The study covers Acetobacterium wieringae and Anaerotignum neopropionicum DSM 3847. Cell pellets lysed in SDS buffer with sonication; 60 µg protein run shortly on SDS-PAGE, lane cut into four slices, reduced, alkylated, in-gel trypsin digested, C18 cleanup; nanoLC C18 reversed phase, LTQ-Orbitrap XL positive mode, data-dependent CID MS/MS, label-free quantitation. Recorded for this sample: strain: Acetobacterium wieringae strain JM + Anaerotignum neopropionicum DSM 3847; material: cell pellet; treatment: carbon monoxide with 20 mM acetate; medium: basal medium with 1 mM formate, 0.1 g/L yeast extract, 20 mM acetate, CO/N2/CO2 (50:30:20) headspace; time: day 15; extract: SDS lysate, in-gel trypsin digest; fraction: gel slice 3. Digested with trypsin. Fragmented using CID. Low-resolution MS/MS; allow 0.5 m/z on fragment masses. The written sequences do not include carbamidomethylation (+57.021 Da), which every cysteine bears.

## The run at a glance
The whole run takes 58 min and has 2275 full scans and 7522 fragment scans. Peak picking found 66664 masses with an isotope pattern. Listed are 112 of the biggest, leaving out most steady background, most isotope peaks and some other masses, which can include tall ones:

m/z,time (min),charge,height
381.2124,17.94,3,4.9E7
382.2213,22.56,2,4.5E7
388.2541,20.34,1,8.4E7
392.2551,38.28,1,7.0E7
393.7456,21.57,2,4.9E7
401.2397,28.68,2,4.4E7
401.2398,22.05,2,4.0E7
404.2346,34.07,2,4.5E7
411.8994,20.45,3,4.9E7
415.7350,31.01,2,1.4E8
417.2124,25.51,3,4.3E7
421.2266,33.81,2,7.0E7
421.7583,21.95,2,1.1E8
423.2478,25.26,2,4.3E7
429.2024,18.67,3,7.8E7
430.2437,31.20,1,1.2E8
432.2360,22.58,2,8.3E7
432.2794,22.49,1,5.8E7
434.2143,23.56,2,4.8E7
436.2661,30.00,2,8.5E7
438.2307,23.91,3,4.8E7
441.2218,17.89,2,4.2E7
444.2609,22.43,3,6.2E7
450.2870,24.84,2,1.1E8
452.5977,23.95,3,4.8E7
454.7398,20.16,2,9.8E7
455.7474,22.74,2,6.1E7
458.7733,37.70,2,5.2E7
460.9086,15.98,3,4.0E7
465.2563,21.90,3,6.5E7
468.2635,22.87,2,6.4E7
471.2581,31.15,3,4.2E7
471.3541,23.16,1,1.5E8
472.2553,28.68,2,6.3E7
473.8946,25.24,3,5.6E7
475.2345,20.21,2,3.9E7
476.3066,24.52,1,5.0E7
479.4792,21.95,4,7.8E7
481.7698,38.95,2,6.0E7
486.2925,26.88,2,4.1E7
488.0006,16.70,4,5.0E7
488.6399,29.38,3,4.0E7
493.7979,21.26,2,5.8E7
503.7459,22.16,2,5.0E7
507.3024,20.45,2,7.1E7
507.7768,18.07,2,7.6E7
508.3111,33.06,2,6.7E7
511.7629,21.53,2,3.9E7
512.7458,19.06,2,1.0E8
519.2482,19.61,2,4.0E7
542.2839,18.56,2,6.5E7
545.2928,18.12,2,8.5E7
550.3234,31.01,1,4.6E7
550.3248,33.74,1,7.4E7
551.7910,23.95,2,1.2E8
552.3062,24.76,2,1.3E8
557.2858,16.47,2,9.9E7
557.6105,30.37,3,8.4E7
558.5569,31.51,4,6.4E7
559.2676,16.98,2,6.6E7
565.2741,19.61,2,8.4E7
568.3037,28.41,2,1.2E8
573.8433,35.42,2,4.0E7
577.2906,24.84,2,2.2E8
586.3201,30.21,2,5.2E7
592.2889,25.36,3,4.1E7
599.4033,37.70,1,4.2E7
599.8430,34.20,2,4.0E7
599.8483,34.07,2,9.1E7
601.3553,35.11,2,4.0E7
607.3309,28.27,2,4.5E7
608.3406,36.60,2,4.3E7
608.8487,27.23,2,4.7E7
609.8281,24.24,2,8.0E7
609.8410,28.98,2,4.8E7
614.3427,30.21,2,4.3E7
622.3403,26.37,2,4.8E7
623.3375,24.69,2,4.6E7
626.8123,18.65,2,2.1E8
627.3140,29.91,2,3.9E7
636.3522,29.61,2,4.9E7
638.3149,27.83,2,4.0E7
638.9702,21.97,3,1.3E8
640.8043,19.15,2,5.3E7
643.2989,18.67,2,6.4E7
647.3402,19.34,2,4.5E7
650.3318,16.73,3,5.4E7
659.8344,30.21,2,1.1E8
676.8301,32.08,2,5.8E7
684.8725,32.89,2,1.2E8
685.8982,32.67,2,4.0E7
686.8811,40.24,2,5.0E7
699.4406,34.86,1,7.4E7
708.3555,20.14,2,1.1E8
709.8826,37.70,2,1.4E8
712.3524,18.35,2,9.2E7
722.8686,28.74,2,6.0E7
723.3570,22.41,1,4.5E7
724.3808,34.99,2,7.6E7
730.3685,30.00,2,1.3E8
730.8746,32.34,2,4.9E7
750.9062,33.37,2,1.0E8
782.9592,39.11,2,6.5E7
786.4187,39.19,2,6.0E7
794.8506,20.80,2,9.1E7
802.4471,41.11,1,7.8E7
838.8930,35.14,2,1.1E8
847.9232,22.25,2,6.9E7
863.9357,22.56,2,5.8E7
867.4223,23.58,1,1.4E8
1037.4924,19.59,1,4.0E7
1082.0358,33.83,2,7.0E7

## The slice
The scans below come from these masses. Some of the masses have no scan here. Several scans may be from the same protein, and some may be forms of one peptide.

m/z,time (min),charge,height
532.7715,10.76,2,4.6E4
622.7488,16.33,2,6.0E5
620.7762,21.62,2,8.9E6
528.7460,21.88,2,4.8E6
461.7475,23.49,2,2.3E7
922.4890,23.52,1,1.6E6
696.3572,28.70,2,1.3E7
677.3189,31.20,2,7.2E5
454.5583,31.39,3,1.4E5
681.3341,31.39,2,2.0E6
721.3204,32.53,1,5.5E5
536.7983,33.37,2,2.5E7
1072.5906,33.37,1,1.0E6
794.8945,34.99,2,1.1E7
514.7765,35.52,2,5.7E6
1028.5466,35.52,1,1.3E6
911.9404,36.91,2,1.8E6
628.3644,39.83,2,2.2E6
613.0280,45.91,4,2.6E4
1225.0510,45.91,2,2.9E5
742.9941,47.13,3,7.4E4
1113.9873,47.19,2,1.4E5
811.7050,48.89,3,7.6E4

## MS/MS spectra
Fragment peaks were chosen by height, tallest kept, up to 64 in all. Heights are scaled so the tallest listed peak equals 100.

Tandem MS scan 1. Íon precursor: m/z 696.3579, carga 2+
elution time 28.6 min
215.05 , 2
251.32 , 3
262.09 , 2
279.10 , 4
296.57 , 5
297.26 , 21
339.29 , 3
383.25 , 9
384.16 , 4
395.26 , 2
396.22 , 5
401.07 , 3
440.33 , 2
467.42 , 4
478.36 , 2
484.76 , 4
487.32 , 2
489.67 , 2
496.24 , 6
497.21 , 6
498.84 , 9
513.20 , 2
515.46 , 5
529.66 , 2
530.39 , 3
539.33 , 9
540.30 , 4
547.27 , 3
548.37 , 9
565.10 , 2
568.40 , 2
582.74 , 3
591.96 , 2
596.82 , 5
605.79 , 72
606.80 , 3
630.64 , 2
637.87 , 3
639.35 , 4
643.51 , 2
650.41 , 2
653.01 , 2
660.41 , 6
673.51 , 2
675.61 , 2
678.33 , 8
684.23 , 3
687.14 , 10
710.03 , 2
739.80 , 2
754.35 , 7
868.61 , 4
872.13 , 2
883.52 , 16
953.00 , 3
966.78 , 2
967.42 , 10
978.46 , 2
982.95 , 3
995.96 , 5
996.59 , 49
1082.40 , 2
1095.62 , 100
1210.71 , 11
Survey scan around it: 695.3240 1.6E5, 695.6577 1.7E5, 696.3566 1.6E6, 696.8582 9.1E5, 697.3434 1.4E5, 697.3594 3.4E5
Marked peaks:
297.26  y2
396.22  y3
339.29  b3
467.42  b4
568.40  b5
639.35  b6
754.35  b7
883.52  b8
996.59  b9
498.84  b9^2
1095.62  b10
548.37  b10^2
1210.71  b11
605.79  b11^2
279.10  y2-18
539.33  b10-18^2
687.14  precursor-18^2
Top hit: KPIQTADEIVDY
Probability correct: 0.99
Protein: phosphoenolpyruvate--glycerone phosphotransferase (dhaK_1, A0A1F2PKU9, Acetobacterium wieringae)

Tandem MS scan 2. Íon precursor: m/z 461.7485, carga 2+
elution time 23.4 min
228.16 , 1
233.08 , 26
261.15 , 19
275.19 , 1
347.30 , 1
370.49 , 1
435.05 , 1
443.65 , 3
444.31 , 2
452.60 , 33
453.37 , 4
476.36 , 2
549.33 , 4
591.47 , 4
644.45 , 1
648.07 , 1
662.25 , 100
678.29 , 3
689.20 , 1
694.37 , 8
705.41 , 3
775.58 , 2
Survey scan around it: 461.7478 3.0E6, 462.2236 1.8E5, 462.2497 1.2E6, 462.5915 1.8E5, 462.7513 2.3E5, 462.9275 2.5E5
Marked peaks:
347.30  y3
591.47  y5
662.25  y6
261.15  b2
233.08  a2
452.60  precursor-18^2
Top hit: FIADEISK
Probability correct: 0.99
Protein: AB hydrolase superfamily protein YdjP (ydjP, A0A1F2PCB4, Acetobacterium wieringae)

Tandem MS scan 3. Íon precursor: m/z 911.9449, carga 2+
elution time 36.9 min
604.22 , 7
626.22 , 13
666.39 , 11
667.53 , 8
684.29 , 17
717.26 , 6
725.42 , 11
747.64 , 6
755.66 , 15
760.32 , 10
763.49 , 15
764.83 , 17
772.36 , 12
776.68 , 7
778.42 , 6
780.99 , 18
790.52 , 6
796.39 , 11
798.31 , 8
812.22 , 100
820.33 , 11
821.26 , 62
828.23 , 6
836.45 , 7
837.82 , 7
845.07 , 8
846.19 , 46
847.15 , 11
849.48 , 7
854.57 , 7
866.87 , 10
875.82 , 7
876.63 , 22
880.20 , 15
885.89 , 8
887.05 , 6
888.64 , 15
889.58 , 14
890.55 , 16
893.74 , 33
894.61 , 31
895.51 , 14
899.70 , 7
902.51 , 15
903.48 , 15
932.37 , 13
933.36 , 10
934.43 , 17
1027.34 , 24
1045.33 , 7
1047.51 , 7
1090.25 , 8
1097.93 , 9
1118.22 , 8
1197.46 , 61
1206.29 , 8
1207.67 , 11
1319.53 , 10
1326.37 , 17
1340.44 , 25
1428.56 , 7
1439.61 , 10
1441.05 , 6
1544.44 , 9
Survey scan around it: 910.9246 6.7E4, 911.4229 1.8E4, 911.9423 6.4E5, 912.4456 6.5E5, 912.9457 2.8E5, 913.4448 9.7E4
Marked peaks:
626.22  y5
725.42  y6
796.39  y7
1340.44  y12
1439.61  y13
1027.34  b10
1197.46  b12
1326.37  b13
778.42  y7-18
Top hit: VANVVTNDDVAVEDSLY
Probability correct: 0.90
Protein: phosphoenolpyruvate--glycerone phosphotransferase (dhaK_1, A0A1F2PKU9, Acetobacterium wieringae)

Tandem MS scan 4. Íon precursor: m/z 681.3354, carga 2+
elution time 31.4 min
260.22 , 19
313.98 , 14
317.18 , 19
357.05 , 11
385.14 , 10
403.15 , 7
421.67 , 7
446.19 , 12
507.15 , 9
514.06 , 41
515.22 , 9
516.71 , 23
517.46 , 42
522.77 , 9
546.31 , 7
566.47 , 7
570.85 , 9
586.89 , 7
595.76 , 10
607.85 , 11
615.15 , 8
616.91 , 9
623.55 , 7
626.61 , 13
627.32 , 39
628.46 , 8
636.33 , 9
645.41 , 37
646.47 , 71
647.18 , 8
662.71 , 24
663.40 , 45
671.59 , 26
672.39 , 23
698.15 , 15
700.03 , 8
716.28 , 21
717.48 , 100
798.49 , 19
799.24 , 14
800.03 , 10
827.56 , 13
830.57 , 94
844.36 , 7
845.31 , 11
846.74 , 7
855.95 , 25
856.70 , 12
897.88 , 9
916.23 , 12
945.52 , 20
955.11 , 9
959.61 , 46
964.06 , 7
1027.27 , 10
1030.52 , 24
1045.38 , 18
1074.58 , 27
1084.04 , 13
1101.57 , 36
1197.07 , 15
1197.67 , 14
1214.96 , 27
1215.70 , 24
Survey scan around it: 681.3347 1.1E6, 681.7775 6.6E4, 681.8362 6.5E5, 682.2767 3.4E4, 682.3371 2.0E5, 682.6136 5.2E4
Marked peaks:
260.22  y2
317.18  y3
446.19  y4
517.46  y5
646.47  y6
717.48  y7
830.57  y8
959.61  y9
1030.52  y10
1101.57  y11
616.91  y12^2
403.15  b4
645.41  b6
716.28  b7
845.31  b8
1045.38  b10
1215.70  b12
385.14  b4-18
627.32  b6-18
827.56  b8-18
1197.67  b12-18
Top hit: EMAAELAEAEGIK
Probability correct: 0.99
Protein: phosphoenolpyruvate--glycerone phosphotransferase (dhaK_1, A0A1F2PKU9, Acetobacterium wieringae)

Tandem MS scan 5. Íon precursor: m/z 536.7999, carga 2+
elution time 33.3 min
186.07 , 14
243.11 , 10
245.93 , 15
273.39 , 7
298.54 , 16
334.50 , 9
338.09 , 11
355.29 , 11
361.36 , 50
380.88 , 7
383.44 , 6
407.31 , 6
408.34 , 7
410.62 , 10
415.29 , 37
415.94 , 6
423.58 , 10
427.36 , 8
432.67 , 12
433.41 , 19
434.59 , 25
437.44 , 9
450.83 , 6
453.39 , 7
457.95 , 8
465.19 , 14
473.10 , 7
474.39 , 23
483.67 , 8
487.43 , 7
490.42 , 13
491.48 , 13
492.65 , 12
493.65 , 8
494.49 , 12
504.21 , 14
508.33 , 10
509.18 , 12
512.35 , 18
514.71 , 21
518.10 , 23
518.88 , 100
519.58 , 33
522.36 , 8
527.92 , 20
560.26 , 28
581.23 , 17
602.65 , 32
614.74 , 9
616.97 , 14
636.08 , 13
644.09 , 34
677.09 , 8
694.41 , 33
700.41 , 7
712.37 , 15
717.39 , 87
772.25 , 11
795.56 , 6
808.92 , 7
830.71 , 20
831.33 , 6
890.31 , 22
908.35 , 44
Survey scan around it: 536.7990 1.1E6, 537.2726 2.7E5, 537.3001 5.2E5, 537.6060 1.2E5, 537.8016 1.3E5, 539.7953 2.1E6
Marked peaks:
361.36  y3
474.39  y4
602.65  y5
717.39  y6
830.71  y7
415.94  y7^2
243.11  b2
712.37  b6
700.41  y6-17
453.39  b4-18
694.41  b6-18
527.92  precursor-18^2
Top hit: ELLDQLDVK
Probability correct: 0.95
Protein: AB hydrolase superfamily protein YdjP (ydjP, A0A1F2PCB4, Acetobacterium wieringae)

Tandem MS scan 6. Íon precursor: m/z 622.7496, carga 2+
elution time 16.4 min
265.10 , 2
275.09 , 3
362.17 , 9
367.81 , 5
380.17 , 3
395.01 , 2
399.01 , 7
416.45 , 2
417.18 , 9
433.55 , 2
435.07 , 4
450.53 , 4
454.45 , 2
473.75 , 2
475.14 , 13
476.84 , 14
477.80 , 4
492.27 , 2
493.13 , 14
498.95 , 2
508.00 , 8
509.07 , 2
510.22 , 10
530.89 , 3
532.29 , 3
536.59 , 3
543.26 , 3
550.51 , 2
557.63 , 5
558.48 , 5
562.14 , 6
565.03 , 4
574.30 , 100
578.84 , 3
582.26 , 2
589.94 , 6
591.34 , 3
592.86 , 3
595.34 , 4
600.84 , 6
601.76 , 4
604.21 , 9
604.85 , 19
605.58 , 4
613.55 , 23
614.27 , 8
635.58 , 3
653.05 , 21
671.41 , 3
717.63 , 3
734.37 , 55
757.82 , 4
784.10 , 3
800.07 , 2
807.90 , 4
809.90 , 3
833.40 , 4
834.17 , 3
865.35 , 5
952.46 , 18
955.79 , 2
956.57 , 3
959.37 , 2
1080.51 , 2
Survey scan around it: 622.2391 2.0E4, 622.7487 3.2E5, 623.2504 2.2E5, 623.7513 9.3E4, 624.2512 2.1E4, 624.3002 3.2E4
Marked peaks:
574.30  y5
734.37  y6
865.35  y7
952.46  y8
476.84  y8^2
380.17  b3
275.09  b2-18
362.17  b3-18
493.13  b4-18
265.10  a2
613.55  precursor-18^2
Top hit: EYSMCPSNEK
Probability correct: 0.99
Protein: Peptidylprolyl isomerase (LNN31_11690, A0ABY6HD82, Acetobacterium wieringae)

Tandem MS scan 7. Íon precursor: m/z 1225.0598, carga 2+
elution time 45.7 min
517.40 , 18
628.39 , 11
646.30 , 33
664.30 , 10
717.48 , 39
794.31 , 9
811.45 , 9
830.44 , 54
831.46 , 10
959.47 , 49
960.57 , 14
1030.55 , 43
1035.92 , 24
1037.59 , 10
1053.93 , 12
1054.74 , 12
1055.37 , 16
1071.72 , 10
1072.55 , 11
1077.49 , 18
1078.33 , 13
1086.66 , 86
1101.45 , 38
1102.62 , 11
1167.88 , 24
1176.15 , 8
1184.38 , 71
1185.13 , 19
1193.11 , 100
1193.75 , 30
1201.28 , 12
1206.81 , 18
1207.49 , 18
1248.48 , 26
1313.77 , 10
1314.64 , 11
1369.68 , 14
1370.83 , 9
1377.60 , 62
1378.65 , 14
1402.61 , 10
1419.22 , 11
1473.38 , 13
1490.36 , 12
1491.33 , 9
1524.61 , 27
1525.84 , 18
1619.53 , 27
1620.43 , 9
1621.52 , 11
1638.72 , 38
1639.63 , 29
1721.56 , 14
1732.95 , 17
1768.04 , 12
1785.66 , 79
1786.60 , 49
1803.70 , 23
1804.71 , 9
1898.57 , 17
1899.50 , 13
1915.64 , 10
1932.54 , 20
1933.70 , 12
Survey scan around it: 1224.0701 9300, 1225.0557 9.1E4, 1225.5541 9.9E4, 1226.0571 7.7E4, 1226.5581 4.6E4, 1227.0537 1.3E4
Relative to scan 4, the neutral mass is about 1087.45 Da heavier. The peaks in common include scan 4's y5, y6, y7, y8, y9, y10 and y11. Shifted by that mass: scan 4's b4 to 1490.36 (b13 here), b7 to 1803.70 (b16 here).
Marked peaks:
517.40  y5
646.30  y6
717.48  y7
830.44  y8
959.47  y9
1030.55  y10
1101.45  y11
1248.48  y12
1377.60  y13
1524.61  y14
1638.72  y15
1785.66  y16
1035.92  y19^2
1086.66  y20^2
1167.88  y21^2
664.30  b6
811.45  b7
1072.55  b9
1201.28  b10
1490.36  b13
1619.53  b14
1803.70  b16
794.31  b7-17
1055.37  b9-17
1184.38  b10-17
1402.61  b12-17
1473.38  b13-17
1915.64  b17-17
831.46  y8 13C
960.57  y9 13C
1102.62  y11 13C
1378.65  y13 13C
1491.33  b13 13C
1620.43  b14 13C
1639.63  y15 13C
1786.60  y16 13C
1804.71  b16 13C
Top hit: NYTGDIM(ox)NFEM(ox)AAELAEAEGIK
Probability correct: 0.90
Protein: phosphoenolpyruvate--glycerone phosphotransferase (dhaK_1, A0A1F2PKU9, Acetobacterium wieringae)

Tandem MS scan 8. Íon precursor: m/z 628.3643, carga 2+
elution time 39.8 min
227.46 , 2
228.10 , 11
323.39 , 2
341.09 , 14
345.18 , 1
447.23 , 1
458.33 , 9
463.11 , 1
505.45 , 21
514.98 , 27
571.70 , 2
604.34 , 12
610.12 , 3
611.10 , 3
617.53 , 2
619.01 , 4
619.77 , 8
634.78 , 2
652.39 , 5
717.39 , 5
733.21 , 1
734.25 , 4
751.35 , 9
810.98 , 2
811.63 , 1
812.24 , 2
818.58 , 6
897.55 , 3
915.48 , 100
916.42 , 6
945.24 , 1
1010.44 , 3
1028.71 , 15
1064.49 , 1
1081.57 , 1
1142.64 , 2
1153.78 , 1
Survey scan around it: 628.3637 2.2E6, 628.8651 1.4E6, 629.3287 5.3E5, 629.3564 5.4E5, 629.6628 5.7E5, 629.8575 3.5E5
Marked peaks:
345.18  y3
505.45  y4
604.34  y5
717.39  y6
818.58  y7
915.48  y8
458.33  y8^2
1028.71  y9
514.98  y9^2
228.10  b2
341.09  b3
652.39  b6
751.35  b7
1081.57  b10
897.55  y8-18
734.25  b7-17
916.42  y8 13C
Top hit: INLPTLVCVAR
Probability correct: 0.99
Protein: AB hydrolase superfamily protein YdjP (ydjP, A0A1F2PCB4, Acetobacterium wieringae)

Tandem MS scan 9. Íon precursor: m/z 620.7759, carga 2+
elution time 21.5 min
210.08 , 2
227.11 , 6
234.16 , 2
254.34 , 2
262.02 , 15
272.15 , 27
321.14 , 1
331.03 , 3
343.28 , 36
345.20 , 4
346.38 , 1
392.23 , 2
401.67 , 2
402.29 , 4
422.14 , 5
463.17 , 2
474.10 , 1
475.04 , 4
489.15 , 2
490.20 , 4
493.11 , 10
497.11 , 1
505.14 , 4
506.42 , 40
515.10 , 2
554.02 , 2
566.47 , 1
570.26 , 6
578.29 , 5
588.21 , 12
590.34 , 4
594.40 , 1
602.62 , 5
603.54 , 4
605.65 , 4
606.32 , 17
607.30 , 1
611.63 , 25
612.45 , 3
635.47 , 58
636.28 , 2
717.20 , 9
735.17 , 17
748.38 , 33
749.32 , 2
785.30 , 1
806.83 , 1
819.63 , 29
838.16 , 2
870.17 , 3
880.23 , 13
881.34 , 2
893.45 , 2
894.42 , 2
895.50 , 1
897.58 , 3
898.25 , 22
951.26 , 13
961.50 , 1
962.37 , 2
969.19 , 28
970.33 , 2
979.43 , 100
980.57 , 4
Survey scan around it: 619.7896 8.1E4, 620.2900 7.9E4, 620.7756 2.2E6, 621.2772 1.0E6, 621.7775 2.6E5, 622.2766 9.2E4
Marked peaks:
272.15  y2
343.28  y3
506.42  y4
635.47  y5
748.38  y6
819.63  y7
979.43  y8
490.20  y8^2
570.26  y9^2
262.02  b2
422.14  b3
493.11  b4
606.32  b5
735.17  b6
898.25  b7
969.19  b8
489.15  y4-17
475.04  b4-18
588.21  b5-18
717.20  b6-18
880.23  b7-18
951.26  b8-18
234.16  a2
578.29  a5
611.63  precursor-18^2
607.30  b5 13C
636.28  y5 13C
749.32  y6 13C
881.34  b7-18 13C
970.33  b8 13C
980.57  y8 13C
Top hit: TCCAIEYAPR
Probability correct: 0.99
Protein: AB hydrolase superfamily protein YdjP (ydjP, A0A1F2PCB4, Acetobacterium wieringae)

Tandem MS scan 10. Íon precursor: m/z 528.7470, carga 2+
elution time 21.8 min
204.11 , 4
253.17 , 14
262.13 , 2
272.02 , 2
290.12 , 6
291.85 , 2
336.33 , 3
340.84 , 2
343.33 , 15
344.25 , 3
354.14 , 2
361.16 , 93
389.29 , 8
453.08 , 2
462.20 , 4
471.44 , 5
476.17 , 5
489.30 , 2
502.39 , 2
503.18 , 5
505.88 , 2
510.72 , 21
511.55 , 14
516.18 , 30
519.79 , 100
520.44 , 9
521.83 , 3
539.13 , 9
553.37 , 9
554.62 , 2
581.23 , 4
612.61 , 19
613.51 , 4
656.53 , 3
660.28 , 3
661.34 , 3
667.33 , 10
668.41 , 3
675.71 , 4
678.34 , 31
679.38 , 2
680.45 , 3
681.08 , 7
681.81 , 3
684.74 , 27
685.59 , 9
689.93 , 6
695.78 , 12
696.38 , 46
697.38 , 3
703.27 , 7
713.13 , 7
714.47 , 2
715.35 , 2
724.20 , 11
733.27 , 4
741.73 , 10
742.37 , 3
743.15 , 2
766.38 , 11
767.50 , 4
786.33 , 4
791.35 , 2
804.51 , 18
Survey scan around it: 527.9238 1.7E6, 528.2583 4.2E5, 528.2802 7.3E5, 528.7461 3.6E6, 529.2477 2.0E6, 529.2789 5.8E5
Marked peaks:
361.16  y2
804.51  y6
253.17  b2
696.38  b6
336.33  b3-18
678.34  b6-18
553.37  a5
343.33  y2-18 or y5-18^2
519.79  precursor-18^2
697.38  b6 13C
Top hit: DHTNLDWR
Probability correct: 0.98
Protein: AB hydrolase superfamily protein YdjP (ydjP, A0A1F2PCB4, Acetobacterium wieringae)

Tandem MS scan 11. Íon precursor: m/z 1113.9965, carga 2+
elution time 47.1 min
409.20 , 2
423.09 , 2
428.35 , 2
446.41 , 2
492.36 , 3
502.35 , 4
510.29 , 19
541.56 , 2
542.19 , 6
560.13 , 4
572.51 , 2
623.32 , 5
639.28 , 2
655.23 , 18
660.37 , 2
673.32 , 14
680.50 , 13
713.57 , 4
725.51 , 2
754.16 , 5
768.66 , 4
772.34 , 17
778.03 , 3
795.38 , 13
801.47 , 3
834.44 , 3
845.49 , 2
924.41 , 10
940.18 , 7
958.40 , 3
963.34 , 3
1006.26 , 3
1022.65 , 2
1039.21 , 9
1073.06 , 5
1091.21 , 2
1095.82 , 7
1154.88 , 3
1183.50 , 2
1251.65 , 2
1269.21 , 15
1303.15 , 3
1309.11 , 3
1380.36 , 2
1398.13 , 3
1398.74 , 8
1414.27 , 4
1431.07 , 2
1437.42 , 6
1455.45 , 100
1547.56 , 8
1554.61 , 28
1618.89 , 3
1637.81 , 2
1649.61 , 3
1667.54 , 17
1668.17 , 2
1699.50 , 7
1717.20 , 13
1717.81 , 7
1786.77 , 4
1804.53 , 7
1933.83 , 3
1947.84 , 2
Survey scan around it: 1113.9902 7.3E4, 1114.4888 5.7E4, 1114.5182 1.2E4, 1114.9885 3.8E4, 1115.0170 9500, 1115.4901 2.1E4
Marked peaks:
423.09  y3
510.29  y4
623.32  y5
680.50  y6
795.38  y7
924.41  y8
1039.21  y9
1269.21  y11
1455.45  y13
1554.61  y14
1667.54  y15
834.44  y15^2
560.13  b5
673.32  b6
772.34  b7
958.40  b9
1547.56  b14
1717.81  b16
1933.83  b18
1380.36  y12-18
1437.42  y13-18
1649.61  y15-18
542.19  b5-18
655.23  b6-18
1786.77  b17-18
801.47  a8
Top hit: SIMDILVGEDDDEDGLSEM(ox)K
Probability correct: 0.90
Protein: Chemotaxis protein CheC (FXB42_08685, A0A5D0WQB3, Acetobacterium wieringae)

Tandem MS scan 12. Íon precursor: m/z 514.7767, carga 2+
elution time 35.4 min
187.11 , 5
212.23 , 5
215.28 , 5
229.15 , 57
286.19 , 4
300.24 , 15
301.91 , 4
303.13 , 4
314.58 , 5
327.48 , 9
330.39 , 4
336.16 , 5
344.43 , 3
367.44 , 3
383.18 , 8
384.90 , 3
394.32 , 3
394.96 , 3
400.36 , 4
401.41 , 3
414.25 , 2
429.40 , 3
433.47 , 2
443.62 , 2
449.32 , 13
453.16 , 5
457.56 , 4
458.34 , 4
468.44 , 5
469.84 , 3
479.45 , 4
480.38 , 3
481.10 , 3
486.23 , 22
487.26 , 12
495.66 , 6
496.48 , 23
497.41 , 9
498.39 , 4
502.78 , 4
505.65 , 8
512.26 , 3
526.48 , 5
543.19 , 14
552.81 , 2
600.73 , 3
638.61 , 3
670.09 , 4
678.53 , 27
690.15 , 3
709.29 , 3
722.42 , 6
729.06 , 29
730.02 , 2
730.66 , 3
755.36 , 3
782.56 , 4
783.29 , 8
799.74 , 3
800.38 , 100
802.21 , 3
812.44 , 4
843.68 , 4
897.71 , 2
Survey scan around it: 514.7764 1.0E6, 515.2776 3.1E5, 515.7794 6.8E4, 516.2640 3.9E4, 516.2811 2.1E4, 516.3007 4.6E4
Marked peaks:
229.15  y2
300.24  y3
543.19  y5
486.23  b4
800.38  b7
783.29  b7-17
Top hit: LICVDQAPL
Probability correct: 0.99
Protein: AB hydrolase superfamily protein YdjP (ydjP, A0A1F2PCB4, Acetobacterium wieringae)

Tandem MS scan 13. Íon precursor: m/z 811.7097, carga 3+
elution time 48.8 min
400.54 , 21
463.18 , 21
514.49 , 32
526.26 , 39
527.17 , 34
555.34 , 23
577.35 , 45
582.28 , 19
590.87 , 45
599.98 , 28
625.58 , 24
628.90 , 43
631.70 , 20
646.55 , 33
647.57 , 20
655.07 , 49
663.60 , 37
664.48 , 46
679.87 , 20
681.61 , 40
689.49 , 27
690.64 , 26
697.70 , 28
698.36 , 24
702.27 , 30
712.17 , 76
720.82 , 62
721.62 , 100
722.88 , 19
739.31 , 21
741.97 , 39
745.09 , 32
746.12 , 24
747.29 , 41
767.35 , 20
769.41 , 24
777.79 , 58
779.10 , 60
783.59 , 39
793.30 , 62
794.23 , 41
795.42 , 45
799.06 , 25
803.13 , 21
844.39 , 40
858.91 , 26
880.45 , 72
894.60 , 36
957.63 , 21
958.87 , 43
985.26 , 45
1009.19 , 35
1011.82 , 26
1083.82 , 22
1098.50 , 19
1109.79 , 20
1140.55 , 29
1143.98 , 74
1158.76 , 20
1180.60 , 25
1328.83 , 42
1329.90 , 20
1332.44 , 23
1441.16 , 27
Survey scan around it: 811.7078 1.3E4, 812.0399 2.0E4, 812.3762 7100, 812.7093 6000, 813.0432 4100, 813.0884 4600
Marked peaks:
646.55  y6
689.49  y13^2
664.48  b6
795.42  b7
1332.44  b11
702.27  b12^2
858.91  b15^2
894.60  b16^2
958.87  b17^2
1143.98  b21^2
793.30  b14-18^2
767.35  a7
Top hit: NYTGDIMNFEM(ox)AAELAEAEGIK
Probability correct: 0.40
Other possibilities: NYTGDIM(ox)NFEMAAELAEAEGIK [0.20]; another sequence or form [0.40]
The site of the modification is ambiguous.
Protein: phosphoenolpyruvate--glycerone phosphotransferase (dhaK_1, A0A1F2PKU9, Acetobacterium wieringae), if the peptide is right

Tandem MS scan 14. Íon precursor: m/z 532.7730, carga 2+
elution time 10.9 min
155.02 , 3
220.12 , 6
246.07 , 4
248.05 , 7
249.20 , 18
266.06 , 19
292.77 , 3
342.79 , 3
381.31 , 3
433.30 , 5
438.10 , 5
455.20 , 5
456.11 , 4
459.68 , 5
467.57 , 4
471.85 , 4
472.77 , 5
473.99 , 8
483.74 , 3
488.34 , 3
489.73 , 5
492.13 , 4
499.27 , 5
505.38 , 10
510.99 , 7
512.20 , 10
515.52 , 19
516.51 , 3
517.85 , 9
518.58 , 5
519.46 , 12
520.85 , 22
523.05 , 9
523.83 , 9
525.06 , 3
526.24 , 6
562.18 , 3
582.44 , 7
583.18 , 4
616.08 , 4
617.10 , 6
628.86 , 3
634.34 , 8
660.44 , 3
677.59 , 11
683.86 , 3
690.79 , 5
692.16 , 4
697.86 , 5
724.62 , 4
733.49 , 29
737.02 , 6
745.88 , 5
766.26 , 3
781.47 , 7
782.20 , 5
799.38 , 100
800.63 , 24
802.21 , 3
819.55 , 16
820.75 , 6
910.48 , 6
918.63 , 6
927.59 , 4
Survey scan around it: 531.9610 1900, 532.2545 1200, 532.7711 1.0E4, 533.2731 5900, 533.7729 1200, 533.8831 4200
Marked peaks:
799.38  y7
927.59  y8
266.06  b2
819.55  b7
918.63  b8
781.47  y7-18
910.48  y8-17
248.05  b2-18
249.20  b2-17
523.83  precursor-18^2
Top hit: HQPTPEEVK
Probability correct: 0.99
Protein: AB hydrolase superfamily protein YdjP (ydjP, A0A1F2PCB4, Acetobacterium wieringae)

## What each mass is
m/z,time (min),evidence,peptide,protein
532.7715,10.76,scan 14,HQPTPEEVK,ydjP
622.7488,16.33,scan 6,EYSMCPSNEK,Peptidylprolyl isomerase (A0ABY6HD82)
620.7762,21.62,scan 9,TCCAIEYAPR,ydjP
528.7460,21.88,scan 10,DHTNLDWR,ydjP
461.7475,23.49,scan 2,FIADEISK,ydjP
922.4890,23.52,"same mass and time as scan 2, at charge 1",FIADEISK,ydjP
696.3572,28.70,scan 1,KPIQTADEIVDY,phosphoenolpyruvate--glycerone phosphotransferase (A0A1F2PKU9)
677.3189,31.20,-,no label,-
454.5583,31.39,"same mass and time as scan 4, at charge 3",EMAAELAEAEGIK,phosphoenolpyruvate--glycerone phosphotransferase (A0A1F2PKU9)
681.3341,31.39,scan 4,EMAAELAEAEGIK,phosphoenolpyruvate--glycerone phosphotransferase (A0A1F2PKU9)
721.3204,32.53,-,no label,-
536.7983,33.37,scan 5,ELLDQLDVK,ydjP
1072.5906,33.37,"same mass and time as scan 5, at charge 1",ELLDQLDVK,ydjP
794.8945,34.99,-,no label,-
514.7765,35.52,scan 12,LICVDQAPL,ydjP
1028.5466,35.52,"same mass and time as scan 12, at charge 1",LICVDQAPL,ydjP
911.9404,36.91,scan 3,VANVVTNDDVAVEDSLY,phosphoenolpyruvate--glycerone phosphotransferase (A0A1F2PKU9)
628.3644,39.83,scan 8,INLPTLVCVAR,ydjP
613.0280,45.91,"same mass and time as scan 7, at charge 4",NYTGDIM(ox)NFEM(ox)AAELAEAEGIK,phosphoenolpyruvate--glycerone phosphotransferase (A0A1F2PKU9)
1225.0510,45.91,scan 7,NYTGDIM(ox)NFEM(ox)AAELAEAEGIK,phosphoenolpyruvate--glycerone phosphotransferase (A0A1F2PKU9)
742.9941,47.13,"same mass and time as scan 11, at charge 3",SIMDILVGEDDDEDGLSEM(ox)K,Chemotaxis protein CheC (A0A5D0WQB3)
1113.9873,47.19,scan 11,SIMDILVGEDDDEDGLSEM(ox)K,Chemotaxis protein CheC (A0A5D0WQB3)
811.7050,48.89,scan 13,NYTGDIMNFEM(ox)AAELAEAEGIK (only a guess),"phosphoenolpyruvate--glycerone phosphotransferase (A0A1F2PKU9), if the peptide is right"

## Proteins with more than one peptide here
- Scans 1, 3, 4 and 7: 4 peptides of phosphoenolpyruvate--glycerone phosphotransferase (dhaK_1, A0A1F2PKU9, Acetobacterium wieringae). These scans cover residues 105-143 and 226-237 of its 331 residues. Scan 13 may belong here too.
- Scans 2, 5, 8, 9, 10, 12 and 14: 7 peptides of AB hydrolase superfamily protein YdjP (ydjP, A0A1F2PCB4, Acetobacterium wieringae). These scans cover residues 78-86, 115-123, 146-155, 168-184, 196-203 and 209-219 of its 269 residues.